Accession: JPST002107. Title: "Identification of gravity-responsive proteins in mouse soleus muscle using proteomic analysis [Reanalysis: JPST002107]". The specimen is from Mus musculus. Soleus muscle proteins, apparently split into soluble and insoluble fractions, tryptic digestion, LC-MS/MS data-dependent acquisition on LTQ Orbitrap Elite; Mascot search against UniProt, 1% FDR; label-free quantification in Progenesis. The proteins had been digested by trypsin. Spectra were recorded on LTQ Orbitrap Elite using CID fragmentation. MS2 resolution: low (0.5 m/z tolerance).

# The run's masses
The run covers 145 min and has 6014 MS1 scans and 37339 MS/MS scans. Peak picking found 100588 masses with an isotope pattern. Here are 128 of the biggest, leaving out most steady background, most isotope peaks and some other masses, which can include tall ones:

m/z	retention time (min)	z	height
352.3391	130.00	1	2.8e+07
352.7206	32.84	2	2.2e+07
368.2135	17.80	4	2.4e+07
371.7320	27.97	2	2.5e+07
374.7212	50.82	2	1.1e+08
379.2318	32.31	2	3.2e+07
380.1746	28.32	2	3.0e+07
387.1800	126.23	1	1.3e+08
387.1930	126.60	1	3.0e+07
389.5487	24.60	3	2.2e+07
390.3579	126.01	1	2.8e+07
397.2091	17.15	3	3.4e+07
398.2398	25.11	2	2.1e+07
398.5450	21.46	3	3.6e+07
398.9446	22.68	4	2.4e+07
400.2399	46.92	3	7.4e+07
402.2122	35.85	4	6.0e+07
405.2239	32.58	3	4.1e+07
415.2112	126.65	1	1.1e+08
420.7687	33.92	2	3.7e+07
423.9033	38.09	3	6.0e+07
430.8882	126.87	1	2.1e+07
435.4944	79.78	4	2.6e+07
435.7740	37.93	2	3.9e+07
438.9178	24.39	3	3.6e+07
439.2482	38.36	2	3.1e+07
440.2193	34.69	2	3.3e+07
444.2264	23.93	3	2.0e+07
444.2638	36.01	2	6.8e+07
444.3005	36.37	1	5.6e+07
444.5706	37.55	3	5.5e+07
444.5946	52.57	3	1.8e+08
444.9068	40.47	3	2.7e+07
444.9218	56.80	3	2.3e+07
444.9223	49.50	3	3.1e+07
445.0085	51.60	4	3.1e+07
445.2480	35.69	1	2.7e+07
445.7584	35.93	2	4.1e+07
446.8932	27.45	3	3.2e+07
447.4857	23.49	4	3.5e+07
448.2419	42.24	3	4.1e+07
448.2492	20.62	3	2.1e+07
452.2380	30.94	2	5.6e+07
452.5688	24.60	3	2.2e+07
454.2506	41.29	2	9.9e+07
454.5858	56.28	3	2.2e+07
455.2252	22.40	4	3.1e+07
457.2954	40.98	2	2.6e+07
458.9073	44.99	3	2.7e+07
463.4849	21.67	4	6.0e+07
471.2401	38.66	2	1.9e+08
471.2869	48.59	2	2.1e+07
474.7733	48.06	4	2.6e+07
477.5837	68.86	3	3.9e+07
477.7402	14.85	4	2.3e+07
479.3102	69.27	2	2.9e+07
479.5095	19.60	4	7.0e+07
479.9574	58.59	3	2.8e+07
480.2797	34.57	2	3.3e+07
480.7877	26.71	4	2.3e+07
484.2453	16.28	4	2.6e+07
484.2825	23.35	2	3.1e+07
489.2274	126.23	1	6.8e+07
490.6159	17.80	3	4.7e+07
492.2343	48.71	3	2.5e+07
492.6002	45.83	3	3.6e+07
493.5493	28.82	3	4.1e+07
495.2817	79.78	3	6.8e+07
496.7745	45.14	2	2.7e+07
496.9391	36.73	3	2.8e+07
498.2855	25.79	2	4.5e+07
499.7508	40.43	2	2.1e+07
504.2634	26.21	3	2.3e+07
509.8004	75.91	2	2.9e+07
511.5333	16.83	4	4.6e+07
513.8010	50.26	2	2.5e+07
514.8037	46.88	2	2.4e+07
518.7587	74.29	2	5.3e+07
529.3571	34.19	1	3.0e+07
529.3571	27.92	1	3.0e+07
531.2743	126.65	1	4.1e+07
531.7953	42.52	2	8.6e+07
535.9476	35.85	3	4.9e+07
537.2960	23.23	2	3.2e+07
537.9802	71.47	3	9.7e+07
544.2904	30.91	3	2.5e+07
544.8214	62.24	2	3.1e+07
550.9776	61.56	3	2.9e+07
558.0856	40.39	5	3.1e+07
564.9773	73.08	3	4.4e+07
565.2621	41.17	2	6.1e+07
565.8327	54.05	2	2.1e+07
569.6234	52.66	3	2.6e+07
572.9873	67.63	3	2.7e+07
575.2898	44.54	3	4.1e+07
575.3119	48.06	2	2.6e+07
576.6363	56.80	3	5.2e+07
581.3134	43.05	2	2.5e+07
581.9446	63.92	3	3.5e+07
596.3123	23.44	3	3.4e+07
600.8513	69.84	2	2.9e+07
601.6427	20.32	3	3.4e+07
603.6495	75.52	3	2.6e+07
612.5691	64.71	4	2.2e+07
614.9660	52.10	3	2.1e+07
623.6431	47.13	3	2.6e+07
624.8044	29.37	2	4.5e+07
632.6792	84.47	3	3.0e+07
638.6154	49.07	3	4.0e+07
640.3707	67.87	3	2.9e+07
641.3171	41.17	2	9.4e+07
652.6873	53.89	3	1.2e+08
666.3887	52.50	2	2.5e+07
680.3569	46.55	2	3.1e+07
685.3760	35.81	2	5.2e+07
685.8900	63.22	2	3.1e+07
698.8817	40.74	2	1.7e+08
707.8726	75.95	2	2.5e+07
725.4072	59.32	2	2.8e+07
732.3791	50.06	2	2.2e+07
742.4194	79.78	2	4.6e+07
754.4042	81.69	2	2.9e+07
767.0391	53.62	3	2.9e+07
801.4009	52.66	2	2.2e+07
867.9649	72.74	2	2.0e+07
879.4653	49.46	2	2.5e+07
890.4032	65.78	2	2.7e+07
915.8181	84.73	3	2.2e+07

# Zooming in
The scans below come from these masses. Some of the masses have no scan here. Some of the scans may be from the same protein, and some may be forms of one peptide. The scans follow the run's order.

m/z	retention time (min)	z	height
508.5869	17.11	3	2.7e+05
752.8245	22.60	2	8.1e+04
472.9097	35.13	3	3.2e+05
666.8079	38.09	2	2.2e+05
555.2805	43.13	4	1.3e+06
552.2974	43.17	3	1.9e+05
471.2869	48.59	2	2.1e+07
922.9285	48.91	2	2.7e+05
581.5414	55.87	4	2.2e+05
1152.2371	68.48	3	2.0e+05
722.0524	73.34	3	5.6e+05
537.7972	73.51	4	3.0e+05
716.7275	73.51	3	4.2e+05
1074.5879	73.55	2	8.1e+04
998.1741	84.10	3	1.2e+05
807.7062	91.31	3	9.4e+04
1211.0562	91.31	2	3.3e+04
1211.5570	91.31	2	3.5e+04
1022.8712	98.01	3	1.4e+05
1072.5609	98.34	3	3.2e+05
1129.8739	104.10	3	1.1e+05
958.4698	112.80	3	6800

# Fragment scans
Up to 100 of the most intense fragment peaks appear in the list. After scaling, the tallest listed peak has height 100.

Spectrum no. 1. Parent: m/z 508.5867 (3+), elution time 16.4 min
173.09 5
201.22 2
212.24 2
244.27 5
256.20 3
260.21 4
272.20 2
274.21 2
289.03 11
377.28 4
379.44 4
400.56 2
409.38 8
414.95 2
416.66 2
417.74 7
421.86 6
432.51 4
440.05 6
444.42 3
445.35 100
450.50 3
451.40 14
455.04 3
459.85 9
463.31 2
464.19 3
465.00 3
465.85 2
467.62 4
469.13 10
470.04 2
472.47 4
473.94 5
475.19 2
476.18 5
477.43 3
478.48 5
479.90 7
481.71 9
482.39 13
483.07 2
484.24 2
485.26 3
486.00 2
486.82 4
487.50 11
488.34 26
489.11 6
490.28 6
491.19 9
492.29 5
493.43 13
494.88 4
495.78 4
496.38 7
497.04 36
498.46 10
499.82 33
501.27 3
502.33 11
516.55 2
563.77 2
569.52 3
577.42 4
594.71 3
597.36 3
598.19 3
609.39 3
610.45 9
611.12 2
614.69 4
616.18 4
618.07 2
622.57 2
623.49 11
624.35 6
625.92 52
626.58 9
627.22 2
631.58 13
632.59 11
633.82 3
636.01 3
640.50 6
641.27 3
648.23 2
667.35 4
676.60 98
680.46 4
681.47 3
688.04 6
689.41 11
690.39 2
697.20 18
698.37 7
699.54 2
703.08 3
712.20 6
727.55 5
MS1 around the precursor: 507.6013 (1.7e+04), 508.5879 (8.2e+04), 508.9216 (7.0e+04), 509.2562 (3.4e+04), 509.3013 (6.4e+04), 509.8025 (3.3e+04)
Rank 1: unidentified

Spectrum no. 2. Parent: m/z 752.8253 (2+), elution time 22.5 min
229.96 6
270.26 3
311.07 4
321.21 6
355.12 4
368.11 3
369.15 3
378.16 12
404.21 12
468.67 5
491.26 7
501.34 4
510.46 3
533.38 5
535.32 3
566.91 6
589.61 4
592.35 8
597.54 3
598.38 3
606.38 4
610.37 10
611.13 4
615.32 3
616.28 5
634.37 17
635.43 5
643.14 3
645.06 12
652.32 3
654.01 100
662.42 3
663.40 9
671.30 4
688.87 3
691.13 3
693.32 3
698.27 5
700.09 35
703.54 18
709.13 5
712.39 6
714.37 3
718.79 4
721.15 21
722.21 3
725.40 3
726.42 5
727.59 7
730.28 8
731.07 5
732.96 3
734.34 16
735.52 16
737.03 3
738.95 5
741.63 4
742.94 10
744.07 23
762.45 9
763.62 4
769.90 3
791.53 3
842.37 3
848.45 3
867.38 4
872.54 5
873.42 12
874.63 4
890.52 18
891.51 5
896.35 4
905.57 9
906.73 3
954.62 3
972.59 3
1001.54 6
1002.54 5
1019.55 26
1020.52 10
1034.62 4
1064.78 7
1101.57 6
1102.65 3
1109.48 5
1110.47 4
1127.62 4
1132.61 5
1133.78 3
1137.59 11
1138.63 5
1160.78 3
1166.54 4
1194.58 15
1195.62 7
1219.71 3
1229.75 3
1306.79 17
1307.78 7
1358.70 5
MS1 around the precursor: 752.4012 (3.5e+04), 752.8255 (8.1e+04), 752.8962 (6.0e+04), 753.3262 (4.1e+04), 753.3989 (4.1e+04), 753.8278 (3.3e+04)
Rank 1: not identified

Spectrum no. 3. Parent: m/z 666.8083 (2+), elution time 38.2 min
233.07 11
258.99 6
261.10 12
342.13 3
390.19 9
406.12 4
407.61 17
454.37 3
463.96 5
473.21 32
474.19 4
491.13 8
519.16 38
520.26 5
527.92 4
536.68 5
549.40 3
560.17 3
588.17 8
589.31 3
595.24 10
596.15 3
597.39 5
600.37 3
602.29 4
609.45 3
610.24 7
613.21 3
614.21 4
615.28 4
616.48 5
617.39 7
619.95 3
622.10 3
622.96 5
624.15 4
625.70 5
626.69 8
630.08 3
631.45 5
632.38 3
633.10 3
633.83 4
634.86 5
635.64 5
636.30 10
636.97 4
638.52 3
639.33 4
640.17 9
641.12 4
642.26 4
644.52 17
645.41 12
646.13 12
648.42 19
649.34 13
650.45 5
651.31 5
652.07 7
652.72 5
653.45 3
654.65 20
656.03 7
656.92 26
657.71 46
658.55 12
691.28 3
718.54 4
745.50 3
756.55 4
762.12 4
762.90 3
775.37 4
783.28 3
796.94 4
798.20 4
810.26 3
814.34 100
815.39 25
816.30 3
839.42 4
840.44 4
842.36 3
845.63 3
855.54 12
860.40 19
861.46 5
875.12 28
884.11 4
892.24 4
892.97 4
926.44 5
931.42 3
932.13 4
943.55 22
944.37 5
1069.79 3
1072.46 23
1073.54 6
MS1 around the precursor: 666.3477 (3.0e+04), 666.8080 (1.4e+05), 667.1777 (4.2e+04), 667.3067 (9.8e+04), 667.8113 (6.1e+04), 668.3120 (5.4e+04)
Rank 1: LFEEPEDPSNR (confident)
From: Serine/threonine-protein phosphatase 2A 55 kDa regulatory subunit B alpha isoform (Ppp2r2a, Q6P1F6) (or a close relative)
Annotated peaks: a2+ 233.07; b2+ 261.10; b3+ 390.19; y7++ 407.61; y4+ 473.21; y4+ isotope 474.19; b4+ 519.16; b4+ isotope 520.26; y5+ 588.17; y5+ isotope 589.31; p-H2O++ 657.71; y7+ 814.34; y7+ isotope 815.39; b7-H2O+ 842.36; b7+ 860.40; b7+ isotope 861.46; y8+ 943.55; y8+ isotope 944.37; y9+ 1072.46; y9+ isotope 1073.54

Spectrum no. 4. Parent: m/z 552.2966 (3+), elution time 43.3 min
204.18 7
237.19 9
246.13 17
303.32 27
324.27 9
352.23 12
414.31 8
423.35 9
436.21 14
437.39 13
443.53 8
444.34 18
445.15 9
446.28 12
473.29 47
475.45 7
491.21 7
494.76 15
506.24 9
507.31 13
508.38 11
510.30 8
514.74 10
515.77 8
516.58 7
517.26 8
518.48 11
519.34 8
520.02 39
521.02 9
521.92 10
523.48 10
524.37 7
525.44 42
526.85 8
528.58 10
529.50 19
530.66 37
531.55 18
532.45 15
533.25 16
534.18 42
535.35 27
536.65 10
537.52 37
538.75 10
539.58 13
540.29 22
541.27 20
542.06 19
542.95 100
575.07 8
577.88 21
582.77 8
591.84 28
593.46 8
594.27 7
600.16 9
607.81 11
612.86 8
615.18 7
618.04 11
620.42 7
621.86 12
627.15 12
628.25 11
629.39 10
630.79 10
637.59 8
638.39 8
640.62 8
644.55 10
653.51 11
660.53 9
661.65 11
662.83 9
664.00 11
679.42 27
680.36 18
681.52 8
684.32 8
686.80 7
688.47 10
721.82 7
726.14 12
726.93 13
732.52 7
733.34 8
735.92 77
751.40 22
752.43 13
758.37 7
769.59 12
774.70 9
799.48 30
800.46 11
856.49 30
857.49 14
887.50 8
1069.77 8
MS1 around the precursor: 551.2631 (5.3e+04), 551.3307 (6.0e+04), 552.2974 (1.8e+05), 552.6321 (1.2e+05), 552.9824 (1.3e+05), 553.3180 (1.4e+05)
Rank 1: ALIDQEVKN[Deamidated]GIPSNR (probable)
From: Acyl-protein thioesterase 1 (Lypla1, P97823)
Annotated peaks: y4+ 473.29; y13+++ 491.21; b11-H2O++ 582.77; b11++ 591.84; y11-H2O++ 612.86; y11++ 621.86; b12++ 640.62; y12++ 679.42; y13++ 735.92; y7+ 758.37

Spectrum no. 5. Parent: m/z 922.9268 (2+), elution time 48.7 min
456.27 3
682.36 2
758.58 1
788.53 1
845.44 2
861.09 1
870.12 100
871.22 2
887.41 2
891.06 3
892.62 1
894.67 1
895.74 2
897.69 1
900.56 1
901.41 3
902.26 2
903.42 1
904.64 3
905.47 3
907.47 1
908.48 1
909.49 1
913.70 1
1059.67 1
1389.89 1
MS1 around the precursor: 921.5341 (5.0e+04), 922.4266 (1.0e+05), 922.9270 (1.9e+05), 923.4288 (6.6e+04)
Rank 1: [Carbamidomethyl]-PDSWDKDVYPEPPSR (unlikely)
From: NADH dehydrogenase [ubiquinone] 1 beta subcomplex subunit 10 (Ndufb10, Q9DCS9), if the peptide is right
Annotated peaks: y4+ 456.27; y6+ 682.36; y7+ 845.44; b7+ 901.41; b7+ isotope 902.26

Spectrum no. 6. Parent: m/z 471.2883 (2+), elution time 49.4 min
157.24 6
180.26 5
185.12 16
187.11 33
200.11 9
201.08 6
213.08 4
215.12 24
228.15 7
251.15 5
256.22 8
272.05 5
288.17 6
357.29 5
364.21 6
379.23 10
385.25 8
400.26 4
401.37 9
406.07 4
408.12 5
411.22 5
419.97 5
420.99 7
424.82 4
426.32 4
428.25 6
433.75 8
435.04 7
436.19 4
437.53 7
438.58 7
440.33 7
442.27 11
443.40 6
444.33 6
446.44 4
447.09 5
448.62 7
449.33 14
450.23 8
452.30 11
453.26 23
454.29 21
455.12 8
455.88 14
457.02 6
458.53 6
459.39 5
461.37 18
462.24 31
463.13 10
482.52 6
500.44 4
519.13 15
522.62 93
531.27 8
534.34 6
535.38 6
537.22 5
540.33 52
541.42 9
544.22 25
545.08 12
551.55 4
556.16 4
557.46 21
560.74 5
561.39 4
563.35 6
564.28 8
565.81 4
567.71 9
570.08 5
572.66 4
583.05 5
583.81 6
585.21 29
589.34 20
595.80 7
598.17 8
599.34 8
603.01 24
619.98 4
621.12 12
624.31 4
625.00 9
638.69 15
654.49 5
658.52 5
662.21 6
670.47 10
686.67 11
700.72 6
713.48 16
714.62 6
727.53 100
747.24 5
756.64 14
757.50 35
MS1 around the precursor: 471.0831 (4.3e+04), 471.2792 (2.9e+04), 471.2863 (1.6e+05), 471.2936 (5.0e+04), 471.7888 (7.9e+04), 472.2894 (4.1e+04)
Rank 1: none found

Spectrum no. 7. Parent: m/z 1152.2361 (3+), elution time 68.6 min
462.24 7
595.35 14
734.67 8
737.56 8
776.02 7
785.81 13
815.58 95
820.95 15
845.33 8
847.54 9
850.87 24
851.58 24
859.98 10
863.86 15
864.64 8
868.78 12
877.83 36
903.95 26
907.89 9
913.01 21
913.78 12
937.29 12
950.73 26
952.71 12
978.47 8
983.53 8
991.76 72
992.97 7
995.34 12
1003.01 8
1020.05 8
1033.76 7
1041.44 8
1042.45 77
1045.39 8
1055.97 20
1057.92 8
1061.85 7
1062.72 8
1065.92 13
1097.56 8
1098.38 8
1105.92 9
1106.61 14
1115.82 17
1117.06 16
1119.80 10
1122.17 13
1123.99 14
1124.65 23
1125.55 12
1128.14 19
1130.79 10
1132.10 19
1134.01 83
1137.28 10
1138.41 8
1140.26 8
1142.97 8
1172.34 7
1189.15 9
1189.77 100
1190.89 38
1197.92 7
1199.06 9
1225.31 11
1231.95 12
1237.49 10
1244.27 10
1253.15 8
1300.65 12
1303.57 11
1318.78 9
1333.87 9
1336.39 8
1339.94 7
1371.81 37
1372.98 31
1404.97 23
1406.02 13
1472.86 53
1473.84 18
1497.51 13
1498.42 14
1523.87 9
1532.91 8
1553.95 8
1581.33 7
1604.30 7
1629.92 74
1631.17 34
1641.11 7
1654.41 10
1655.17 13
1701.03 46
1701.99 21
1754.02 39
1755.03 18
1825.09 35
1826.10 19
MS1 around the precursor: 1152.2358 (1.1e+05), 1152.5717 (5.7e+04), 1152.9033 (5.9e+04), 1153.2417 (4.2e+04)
Rank 1: FFNEVFRDSTQTPAIAPQSQ[Deamidated]PAATDSSVSVQK (possible); or FFNEVFRDSTQ[Deamidated]TPAIAPQSQPAATDSSVSVQK (unlikely); or FFNEVFRDSTQTPAIAPQSQPAATDSSVSVQK selected as M+1 (unlikely); or FFNEVFR[Deamidated]DSTQTPAIAPQSQPAATDSSVSVQK (unlikely)
From: Carnitine O-palmitoyltransferase 2, mitochondrial (Cpt2, P52825)
Annotated peaks for the leading candidate: y7+ 734.67; b13++ 785.81; y17++ 851.58; b15++ 877.83; b16++ 913.01; y9+ 950.73; b17-H2O++ 952.71; y21-H2O++ 1033.76; y21++ 1042.45; y22++ 1106.61; b9-H2O+ or b20-H2O++ 1124.65; b20++ 1134.01; y12+ 1189.77; y12+ isotope 1190.89; b23-H2O++ 1244.27; b23++ 1253.15; y13+ 1318.78; y26++ 1336.39; b11+ 1371.81; b11+ isotope 1372.98; b26++ 1404.97; b12+ 1472.86; b12+ isotope 1473.84; y29++ 1523.87; b14+ 1641.11; y31++ 1654.41; b31++ 1655.17; b15+ 1754.02; b15+ isotope 1755.03; b16+ 1825.09; b16+ isotope 1826.10

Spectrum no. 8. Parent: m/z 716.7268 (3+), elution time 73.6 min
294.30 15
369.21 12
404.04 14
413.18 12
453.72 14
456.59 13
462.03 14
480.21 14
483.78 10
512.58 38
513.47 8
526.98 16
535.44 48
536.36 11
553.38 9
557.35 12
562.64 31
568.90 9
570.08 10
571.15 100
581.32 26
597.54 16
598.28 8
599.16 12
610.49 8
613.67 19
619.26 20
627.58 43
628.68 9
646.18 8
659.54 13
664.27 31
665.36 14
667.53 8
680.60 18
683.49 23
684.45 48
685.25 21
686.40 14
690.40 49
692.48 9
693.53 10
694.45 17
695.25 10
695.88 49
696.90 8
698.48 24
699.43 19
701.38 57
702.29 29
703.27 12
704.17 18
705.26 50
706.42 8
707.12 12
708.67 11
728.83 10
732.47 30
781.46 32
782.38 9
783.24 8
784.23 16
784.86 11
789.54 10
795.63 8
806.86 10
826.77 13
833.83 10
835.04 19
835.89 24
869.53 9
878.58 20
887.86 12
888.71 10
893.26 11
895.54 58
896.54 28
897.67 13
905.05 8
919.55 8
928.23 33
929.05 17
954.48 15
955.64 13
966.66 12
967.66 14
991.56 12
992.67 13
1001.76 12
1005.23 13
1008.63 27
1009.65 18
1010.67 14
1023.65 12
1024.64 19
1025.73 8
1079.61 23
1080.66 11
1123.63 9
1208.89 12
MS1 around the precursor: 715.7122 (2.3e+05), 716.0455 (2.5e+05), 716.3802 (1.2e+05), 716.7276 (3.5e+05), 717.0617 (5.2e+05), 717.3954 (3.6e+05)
Rank 1: MHTAVKLNEVIVNKSHEAK (probable)
From: Solute carrier family 12 member 6 (Slc12a6, Q924N4)
Annotated peaks: b9++ 512.58; b10++ or y10++ 562.64; y5+ 571.15; y11++ or y17+++ 627.58; y12++ 684.45; b7+ 781.46; b7+ isotope 782.38; b14++ 789.54; b8+ 895.54; b8+ isotope 896.54; b18++ 1001.76; b9+ 1024.64; b10+ 1123.63

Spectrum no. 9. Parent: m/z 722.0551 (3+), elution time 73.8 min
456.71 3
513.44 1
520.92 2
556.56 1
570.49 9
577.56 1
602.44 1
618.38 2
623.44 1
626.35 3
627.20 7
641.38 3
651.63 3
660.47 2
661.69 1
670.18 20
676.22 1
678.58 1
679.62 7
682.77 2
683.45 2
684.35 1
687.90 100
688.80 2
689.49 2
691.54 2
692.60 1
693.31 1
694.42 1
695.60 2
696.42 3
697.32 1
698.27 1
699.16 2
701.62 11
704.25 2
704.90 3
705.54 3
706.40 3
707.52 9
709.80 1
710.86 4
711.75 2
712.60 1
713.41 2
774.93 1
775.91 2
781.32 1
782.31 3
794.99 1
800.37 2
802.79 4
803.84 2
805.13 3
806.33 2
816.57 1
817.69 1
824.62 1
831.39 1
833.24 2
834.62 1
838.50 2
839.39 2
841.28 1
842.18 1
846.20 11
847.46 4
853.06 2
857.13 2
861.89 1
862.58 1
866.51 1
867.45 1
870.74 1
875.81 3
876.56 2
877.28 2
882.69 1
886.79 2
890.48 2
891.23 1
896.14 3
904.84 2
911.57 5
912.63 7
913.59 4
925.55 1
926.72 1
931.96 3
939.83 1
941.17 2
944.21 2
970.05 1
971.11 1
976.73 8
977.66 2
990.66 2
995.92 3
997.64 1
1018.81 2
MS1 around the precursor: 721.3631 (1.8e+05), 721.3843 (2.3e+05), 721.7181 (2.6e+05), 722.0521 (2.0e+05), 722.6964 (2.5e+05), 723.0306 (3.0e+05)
Rank 1: M[Oxidation]HTAVKLNEVIVNKSHEAK (possible)
From: Solute carrier family 12 member 6 (Slc12a6, Q924N4), if the peptide is right
Annotated peaks: b9++ 520.92; b10++ 570.49; y14++ 805.13; b8+ 911.57; y8+ 912.63; y8+ isotope 913.59

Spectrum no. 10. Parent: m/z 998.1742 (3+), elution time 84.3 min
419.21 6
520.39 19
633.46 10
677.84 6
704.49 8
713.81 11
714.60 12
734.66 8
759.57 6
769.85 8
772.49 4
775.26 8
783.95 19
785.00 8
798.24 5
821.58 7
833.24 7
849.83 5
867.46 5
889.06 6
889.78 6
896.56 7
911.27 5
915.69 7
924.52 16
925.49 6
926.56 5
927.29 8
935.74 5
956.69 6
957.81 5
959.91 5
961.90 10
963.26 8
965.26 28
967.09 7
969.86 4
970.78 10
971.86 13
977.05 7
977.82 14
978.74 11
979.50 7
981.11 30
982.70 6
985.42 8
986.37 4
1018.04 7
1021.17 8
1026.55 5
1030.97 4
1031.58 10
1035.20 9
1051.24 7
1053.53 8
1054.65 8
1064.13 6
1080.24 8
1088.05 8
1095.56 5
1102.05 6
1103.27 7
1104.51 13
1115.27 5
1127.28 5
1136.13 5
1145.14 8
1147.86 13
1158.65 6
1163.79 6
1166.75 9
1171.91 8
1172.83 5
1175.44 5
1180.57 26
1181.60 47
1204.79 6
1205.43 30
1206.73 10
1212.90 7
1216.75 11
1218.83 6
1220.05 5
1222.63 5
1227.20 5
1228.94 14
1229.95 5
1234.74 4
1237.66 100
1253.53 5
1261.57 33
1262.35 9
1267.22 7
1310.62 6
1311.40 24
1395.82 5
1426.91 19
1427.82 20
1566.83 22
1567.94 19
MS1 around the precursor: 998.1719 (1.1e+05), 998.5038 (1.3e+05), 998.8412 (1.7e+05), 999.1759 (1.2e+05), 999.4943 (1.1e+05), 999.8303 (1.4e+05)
Rank 1: DSTQTPAIAPQSQPAATDSSVSVQ[Deamidated]KLSFK selected as M+2 (unlikely); or DSTQTPAIAPQSQPAATDSSVSVQKLSFK selected as M+3 (unlikely); or DSTQ[Deamidated]TPAIAPQSQPAATDSSVSVQKLSFK selected as M+2 (unlikely)
The extra dalton could be deamidation or an isotope peak.
From: Carnitine O-palmitoyltransferase 2, mitochondrial (Cpt2, P52825), if the peptide is right
Annotated peaks for the leading candidate: y13++ 713.81; b9-H2O+ 867.46; b20++ 977.82; y20++ 1053.53; b12-NH3+ 1180.57; y23++ 1181.60; y13+ 1426.91; y13+ isotope 1427.82

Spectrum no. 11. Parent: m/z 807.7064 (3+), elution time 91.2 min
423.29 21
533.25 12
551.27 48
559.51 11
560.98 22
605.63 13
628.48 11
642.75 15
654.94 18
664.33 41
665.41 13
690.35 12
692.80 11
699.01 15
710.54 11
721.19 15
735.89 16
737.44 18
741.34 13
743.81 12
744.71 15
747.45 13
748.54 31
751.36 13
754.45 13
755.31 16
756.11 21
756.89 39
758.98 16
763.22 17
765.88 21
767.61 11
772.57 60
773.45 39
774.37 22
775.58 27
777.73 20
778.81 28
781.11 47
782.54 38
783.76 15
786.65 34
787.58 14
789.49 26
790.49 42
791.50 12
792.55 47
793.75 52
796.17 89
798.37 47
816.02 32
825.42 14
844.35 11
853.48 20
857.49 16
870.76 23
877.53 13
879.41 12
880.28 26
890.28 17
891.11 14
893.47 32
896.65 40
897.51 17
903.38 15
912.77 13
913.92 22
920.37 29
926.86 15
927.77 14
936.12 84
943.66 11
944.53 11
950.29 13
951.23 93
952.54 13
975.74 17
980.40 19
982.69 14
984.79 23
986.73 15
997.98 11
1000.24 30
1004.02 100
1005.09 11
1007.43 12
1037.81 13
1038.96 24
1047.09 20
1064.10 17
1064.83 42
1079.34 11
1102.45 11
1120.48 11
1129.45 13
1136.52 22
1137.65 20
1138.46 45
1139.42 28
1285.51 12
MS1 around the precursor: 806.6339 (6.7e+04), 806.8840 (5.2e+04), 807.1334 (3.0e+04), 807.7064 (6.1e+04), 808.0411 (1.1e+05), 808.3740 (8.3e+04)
Rank 1: AGAEGSSNVFSMFDQTQIQEFK (confident)
From: Myosin regulatory light chain 11 (Myl11, P97457)
Annotated peaks: y3+ 423.29; y4-H2O+ 533.25; y4+ 551.27; y5+ 664.33; y5+ isotope 665.41; y12++ 751.36; b9-H2O+ 755.31; y6+ 792.55; b17++ 879.41; y7+ 893.47; b10-NH3+ 903.38; b10+ 920.37; b18++ 936.12; b19++ 1000.24; b11+ 1007.43; y18++ 1047.09; b20++ 1064.83; b12-H2O+ 1120.48; y9+ 1136.52; b12+ or b21++ 1138.46; b13+ 1285.51

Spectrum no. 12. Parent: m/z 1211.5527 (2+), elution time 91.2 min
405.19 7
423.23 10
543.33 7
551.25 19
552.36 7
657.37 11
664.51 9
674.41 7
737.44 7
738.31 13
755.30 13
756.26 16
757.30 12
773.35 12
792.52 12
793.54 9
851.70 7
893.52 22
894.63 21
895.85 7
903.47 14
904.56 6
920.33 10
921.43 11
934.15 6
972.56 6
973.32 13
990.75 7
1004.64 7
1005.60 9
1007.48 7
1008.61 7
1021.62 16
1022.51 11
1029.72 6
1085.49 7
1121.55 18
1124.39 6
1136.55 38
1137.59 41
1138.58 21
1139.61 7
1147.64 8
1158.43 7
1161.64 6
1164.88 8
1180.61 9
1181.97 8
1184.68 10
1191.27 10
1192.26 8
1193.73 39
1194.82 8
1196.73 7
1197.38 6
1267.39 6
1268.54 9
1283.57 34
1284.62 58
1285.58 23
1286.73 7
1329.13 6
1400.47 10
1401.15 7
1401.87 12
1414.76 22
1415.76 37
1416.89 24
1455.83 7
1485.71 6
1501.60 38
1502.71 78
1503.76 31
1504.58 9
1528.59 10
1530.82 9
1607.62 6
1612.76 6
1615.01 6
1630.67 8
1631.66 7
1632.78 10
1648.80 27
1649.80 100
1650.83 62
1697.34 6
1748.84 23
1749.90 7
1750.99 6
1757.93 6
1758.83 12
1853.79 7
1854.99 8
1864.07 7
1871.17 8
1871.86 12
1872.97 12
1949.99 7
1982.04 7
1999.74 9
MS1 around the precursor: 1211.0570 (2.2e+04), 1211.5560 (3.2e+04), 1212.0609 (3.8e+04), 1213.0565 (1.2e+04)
Relative to scan 11, this peptide measures about 0.99 Da heavier. The peaks in common include scan 11's b10+, b11+, y3+, y4+, y5+, y6+ and y7+.
Rank 1: AGAEGSSNVFSMFDQ[Deamidated]TQIQEFK (possible); or AGAEGSSNVFSMFDQTQ[Deamidated]IQEFK (unlikely)
The fragments leave the site open.
From: Myosin regulatory light chain 11 (Myl11, P97457)
Annotated peaks for the leading candidate: y3-H2O+ 405.19; y3+ 423.23; y4+ 551.25; y4+ isotope 552.36; b8-NH3+ 657.37; y5+ 664.51; b8+ 674.41; b9-H2O+ 755.30; b9-NH3+ 756.26; b9+ 773.35; y6+ 792.52; y7+ 893.52; b10-NH3+ 903.47; b10-NH3+ isotope 904.56; b10+ 920.33; y8-H2O+ 1004.64; y8-NH3+ 1005.60; b11+ 1007.48; y8+ 1022.51; b12-NH3+ 1121.55; y9+ 1137.59; y20++ 1147.64; b13-NH3+ 1268.54; y10+ 1284.62; b14+ 1400.47; y11+ 1415.76; y11+ isotope 1416.89; y12-NH3+ 1485.71; y12+ 1502.71; y12+ isotope 1503.76; b16-H2O+ 1612.76; b16+ 1630.67; b16+ isotope 1631.66; y13-NH3+ 1632.78; y13+ 1649.80; y13+ isotope 1650.83; y14+ 1748.84; y14+ isotope 1749.90; b17+ 1758.83; b18-H2O+ 1853.79; b18-H2O+ isotope 1854.99; b18+ 1871.86; b18+ isotope 1872.97; y16+ 1949.99; b19-H2O+ 1982.04

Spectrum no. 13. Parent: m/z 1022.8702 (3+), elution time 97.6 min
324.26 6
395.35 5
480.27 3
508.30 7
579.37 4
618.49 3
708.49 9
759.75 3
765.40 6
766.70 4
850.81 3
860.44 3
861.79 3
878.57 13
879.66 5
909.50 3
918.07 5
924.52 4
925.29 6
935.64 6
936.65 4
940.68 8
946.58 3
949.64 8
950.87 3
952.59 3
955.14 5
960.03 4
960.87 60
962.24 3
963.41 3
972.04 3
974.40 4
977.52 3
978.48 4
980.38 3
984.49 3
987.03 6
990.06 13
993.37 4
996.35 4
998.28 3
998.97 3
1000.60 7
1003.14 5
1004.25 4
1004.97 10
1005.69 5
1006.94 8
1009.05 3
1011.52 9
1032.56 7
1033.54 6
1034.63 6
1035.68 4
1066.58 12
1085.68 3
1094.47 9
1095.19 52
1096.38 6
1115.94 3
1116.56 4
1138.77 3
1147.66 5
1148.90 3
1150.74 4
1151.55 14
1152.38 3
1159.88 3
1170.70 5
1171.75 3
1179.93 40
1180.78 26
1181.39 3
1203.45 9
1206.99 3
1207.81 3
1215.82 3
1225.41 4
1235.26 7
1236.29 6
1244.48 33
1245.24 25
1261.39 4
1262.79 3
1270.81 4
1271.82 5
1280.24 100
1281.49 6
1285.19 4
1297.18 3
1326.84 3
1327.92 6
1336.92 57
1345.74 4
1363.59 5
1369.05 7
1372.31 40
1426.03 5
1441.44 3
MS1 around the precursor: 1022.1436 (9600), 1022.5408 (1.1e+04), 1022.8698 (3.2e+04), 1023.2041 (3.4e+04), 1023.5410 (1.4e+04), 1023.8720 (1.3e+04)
Rank 1: VSHALAEGLGVIAC[Carbamidomethyl]IGEKLDER[Deamidated]EAGITEK (unlikely)
From: Triosephosphate isomerase (Tpi1, P17751), if the peptide is right
Annotated peaks: b3+ 324.26; b4+ 395.35; b5+ 508.30; b6+ 579.37; y6+ 618.49; b7+ 708.49; b8+ 765.40; b9+ 878.57; b9+ isotope 879.66; b10+ 935.64; b10+ isotope 936.65; y28+++ 990.06; b11+ 1034.63; b11+ isotope 1035.68; y19++ 1066.58; y20++ 1095.19; b12+ 1147.66; y21++ or b22-H2O++ 1151.55; y22++ 1179.93; y23++ 1244.48; y24++ 1280.24; y25++ 1336.92; y26++ 1372.31

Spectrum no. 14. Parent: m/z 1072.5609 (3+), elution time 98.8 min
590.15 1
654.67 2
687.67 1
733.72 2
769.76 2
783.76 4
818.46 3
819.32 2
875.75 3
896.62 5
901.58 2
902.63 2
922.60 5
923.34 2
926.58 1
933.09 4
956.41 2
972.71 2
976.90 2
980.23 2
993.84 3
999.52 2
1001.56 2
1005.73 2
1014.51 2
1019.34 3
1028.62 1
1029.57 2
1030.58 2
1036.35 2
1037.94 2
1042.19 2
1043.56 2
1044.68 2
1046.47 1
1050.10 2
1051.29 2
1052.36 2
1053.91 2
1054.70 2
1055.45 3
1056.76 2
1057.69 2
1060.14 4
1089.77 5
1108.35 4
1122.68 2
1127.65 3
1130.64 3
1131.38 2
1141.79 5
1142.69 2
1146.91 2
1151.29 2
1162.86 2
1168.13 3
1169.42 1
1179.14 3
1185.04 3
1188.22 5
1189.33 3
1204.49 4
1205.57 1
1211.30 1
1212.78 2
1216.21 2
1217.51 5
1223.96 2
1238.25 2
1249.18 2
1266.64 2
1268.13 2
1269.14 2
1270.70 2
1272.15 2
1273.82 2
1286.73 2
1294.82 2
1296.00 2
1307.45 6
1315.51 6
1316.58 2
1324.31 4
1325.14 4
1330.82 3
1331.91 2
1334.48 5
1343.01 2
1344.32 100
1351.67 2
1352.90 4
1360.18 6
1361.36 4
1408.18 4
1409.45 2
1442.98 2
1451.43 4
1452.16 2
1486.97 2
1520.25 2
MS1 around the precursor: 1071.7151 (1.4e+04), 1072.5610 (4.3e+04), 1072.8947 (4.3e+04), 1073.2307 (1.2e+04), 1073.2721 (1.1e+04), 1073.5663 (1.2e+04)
Rank 1: ELASQPDVDGFLVGGASLKPEFVDIINAK[Carboxymethyl]Q (unlikely); or ELASQPDVDGFLVGGASLK[Carboxymethyl]PEFVDIINAKQ (unlikely)
The fragments leave the site open.
From: Triosephosphate isomerase (Tpi1, P17751), if the peptide is right
Annotated peaks for the leading candidate: b23++ 1179.14; y23++ 1238.25; y25++ 1344.32

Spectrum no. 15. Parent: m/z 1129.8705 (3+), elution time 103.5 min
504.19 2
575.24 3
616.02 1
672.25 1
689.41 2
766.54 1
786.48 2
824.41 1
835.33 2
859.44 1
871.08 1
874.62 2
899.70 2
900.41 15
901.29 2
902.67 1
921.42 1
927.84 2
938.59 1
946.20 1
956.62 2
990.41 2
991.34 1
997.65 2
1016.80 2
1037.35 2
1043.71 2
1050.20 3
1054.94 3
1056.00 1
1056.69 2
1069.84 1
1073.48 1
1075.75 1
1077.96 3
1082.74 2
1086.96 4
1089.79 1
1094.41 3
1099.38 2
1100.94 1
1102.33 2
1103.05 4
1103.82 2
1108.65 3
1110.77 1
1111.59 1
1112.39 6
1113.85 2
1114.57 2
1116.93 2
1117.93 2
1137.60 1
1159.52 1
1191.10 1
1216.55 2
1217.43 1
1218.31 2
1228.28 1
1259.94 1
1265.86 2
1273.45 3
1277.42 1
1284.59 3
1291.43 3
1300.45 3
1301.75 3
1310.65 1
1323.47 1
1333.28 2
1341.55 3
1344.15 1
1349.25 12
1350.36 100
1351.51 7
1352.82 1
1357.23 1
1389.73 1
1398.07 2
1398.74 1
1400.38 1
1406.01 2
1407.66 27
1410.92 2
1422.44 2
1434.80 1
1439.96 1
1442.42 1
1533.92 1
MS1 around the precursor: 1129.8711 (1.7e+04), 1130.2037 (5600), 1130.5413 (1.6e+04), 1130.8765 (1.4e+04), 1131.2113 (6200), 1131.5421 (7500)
Rank 1: C[Pyro-carbamidomethyl]C[Carbamidomethyl]AEANPPAC[Carbamidomethyl]YGTVLAEFQPLVEEPKNLVK (possible)
From: Albumin (Alb, P07724), if the peptide is right
Annotated peaks: b5+ 575.24; y24+++ 900.41; y16++ 927.84; y23++ 1301.75; y24++ 1350.36; y25++ or a13+ 1407.66

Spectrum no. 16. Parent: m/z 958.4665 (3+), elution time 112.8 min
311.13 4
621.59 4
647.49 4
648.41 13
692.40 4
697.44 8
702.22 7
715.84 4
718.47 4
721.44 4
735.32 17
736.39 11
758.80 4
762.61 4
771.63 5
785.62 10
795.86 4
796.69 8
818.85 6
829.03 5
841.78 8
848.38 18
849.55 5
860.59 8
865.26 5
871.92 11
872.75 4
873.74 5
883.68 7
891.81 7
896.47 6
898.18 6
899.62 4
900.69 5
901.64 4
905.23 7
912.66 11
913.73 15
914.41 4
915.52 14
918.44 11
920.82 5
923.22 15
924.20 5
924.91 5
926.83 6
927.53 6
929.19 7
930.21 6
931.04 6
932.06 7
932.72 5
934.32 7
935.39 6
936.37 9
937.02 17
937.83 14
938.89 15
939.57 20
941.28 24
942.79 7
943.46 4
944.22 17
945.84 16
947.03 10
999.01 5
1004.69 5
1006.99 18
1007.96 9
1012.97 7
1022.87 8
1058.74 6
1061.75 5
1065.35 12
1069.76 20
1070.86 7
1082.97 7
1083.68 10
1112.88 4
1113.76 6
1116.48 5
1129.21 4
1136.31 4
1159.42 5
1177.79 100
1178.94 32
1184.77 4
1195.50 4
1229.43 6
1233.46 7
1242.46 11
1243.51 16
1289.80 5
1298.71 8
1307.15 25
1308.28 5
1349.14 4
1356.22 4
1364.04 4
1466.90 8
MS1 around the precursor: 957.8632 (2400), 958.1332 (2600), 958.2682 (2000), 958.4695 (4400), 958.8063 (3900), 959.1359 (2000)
Rank 1: none found

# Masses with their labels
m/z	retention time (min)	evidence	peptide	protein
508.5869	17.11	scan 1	not assigned	-
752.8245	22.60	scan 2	not assigned	-
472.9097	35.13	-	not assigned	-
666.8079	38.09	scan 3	LFEEPEDPSNR	Ppp2r2a (or a close relative)
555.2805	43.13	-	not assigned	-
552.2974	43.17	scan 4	ALIDQEVKN[Deamidated]GIPSNR	Lypla1
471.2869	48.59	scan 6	not assigned	-
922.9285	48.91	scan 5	[Carbamidomethyl]-PDSWDKDVYPEPPSR (only a guess)	Ndufb10, if the peptide is right
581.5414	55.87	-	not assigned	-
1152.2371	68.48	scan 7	FFNEVFRDSTQTPAIAPQSQ[Deamidated]PAATDSSVSVQK (modification uncertain)	Cpt2
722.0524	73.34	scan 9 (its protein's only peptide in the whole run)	M[Oxidation]HTAVKLNEVIVNKSHEAK (uncertain)	Slc12a6, if the peptide is right (rests on one peptide)
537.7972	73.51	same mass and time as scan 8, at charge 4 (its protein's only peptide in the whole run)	MHTAVKLNEVIVNKSHEAK	Slc12a6 (rests on one peptide)
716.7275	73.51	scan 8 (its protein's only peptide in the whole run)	MHTAVKLNEVIVNKSHEAK	Slc12a6 (rests on one peptide)
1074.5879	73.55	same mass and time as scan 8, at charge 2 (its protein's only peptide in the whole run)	MHTAVKLNEVIVNKSHEAK	Slc12a6 (rests on one peptide)
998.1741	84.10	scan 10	DSTQTPAIAPQSQPAATDSSVSVQ[Deamidated]KLSFK selected as M+2 (only a guess)	Cpt2, if the peptide is right
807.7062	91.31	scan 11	AGAEGSSNVFSMFDQTQIQEFK	Myl11
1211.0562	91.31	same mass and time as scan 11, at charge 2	AGAEGSSNVFSMFDQTQIQEFK	Myl11
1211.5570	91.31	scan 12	AGAEGSSNVFSMFDQ[Deamidated]TQIQEFK (site uncertain)	Myl11
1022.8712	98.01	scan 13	VSHALAEGLGVIAC[Carbamidomethyl]IGEKLDER[Deamidated]EAGITEK (only a guess)	Tpi1, if the peptide is right
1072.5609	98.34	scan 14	ELASQPDVDGFLVGGASLKPEFVDIINAK[Carboxymethyl]Q (only a guess)	Tpi1, if the peptide is right
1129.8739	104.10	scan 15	C[Pyro-carbamidomethyl]C[Carbamidomethyl]AEANPPAC[Carbamidomethyl]YGTVLAEFQPLVEEPKNLVK (only a guess)	Alb, if the peptide is right
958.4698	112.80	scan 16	not assigned	-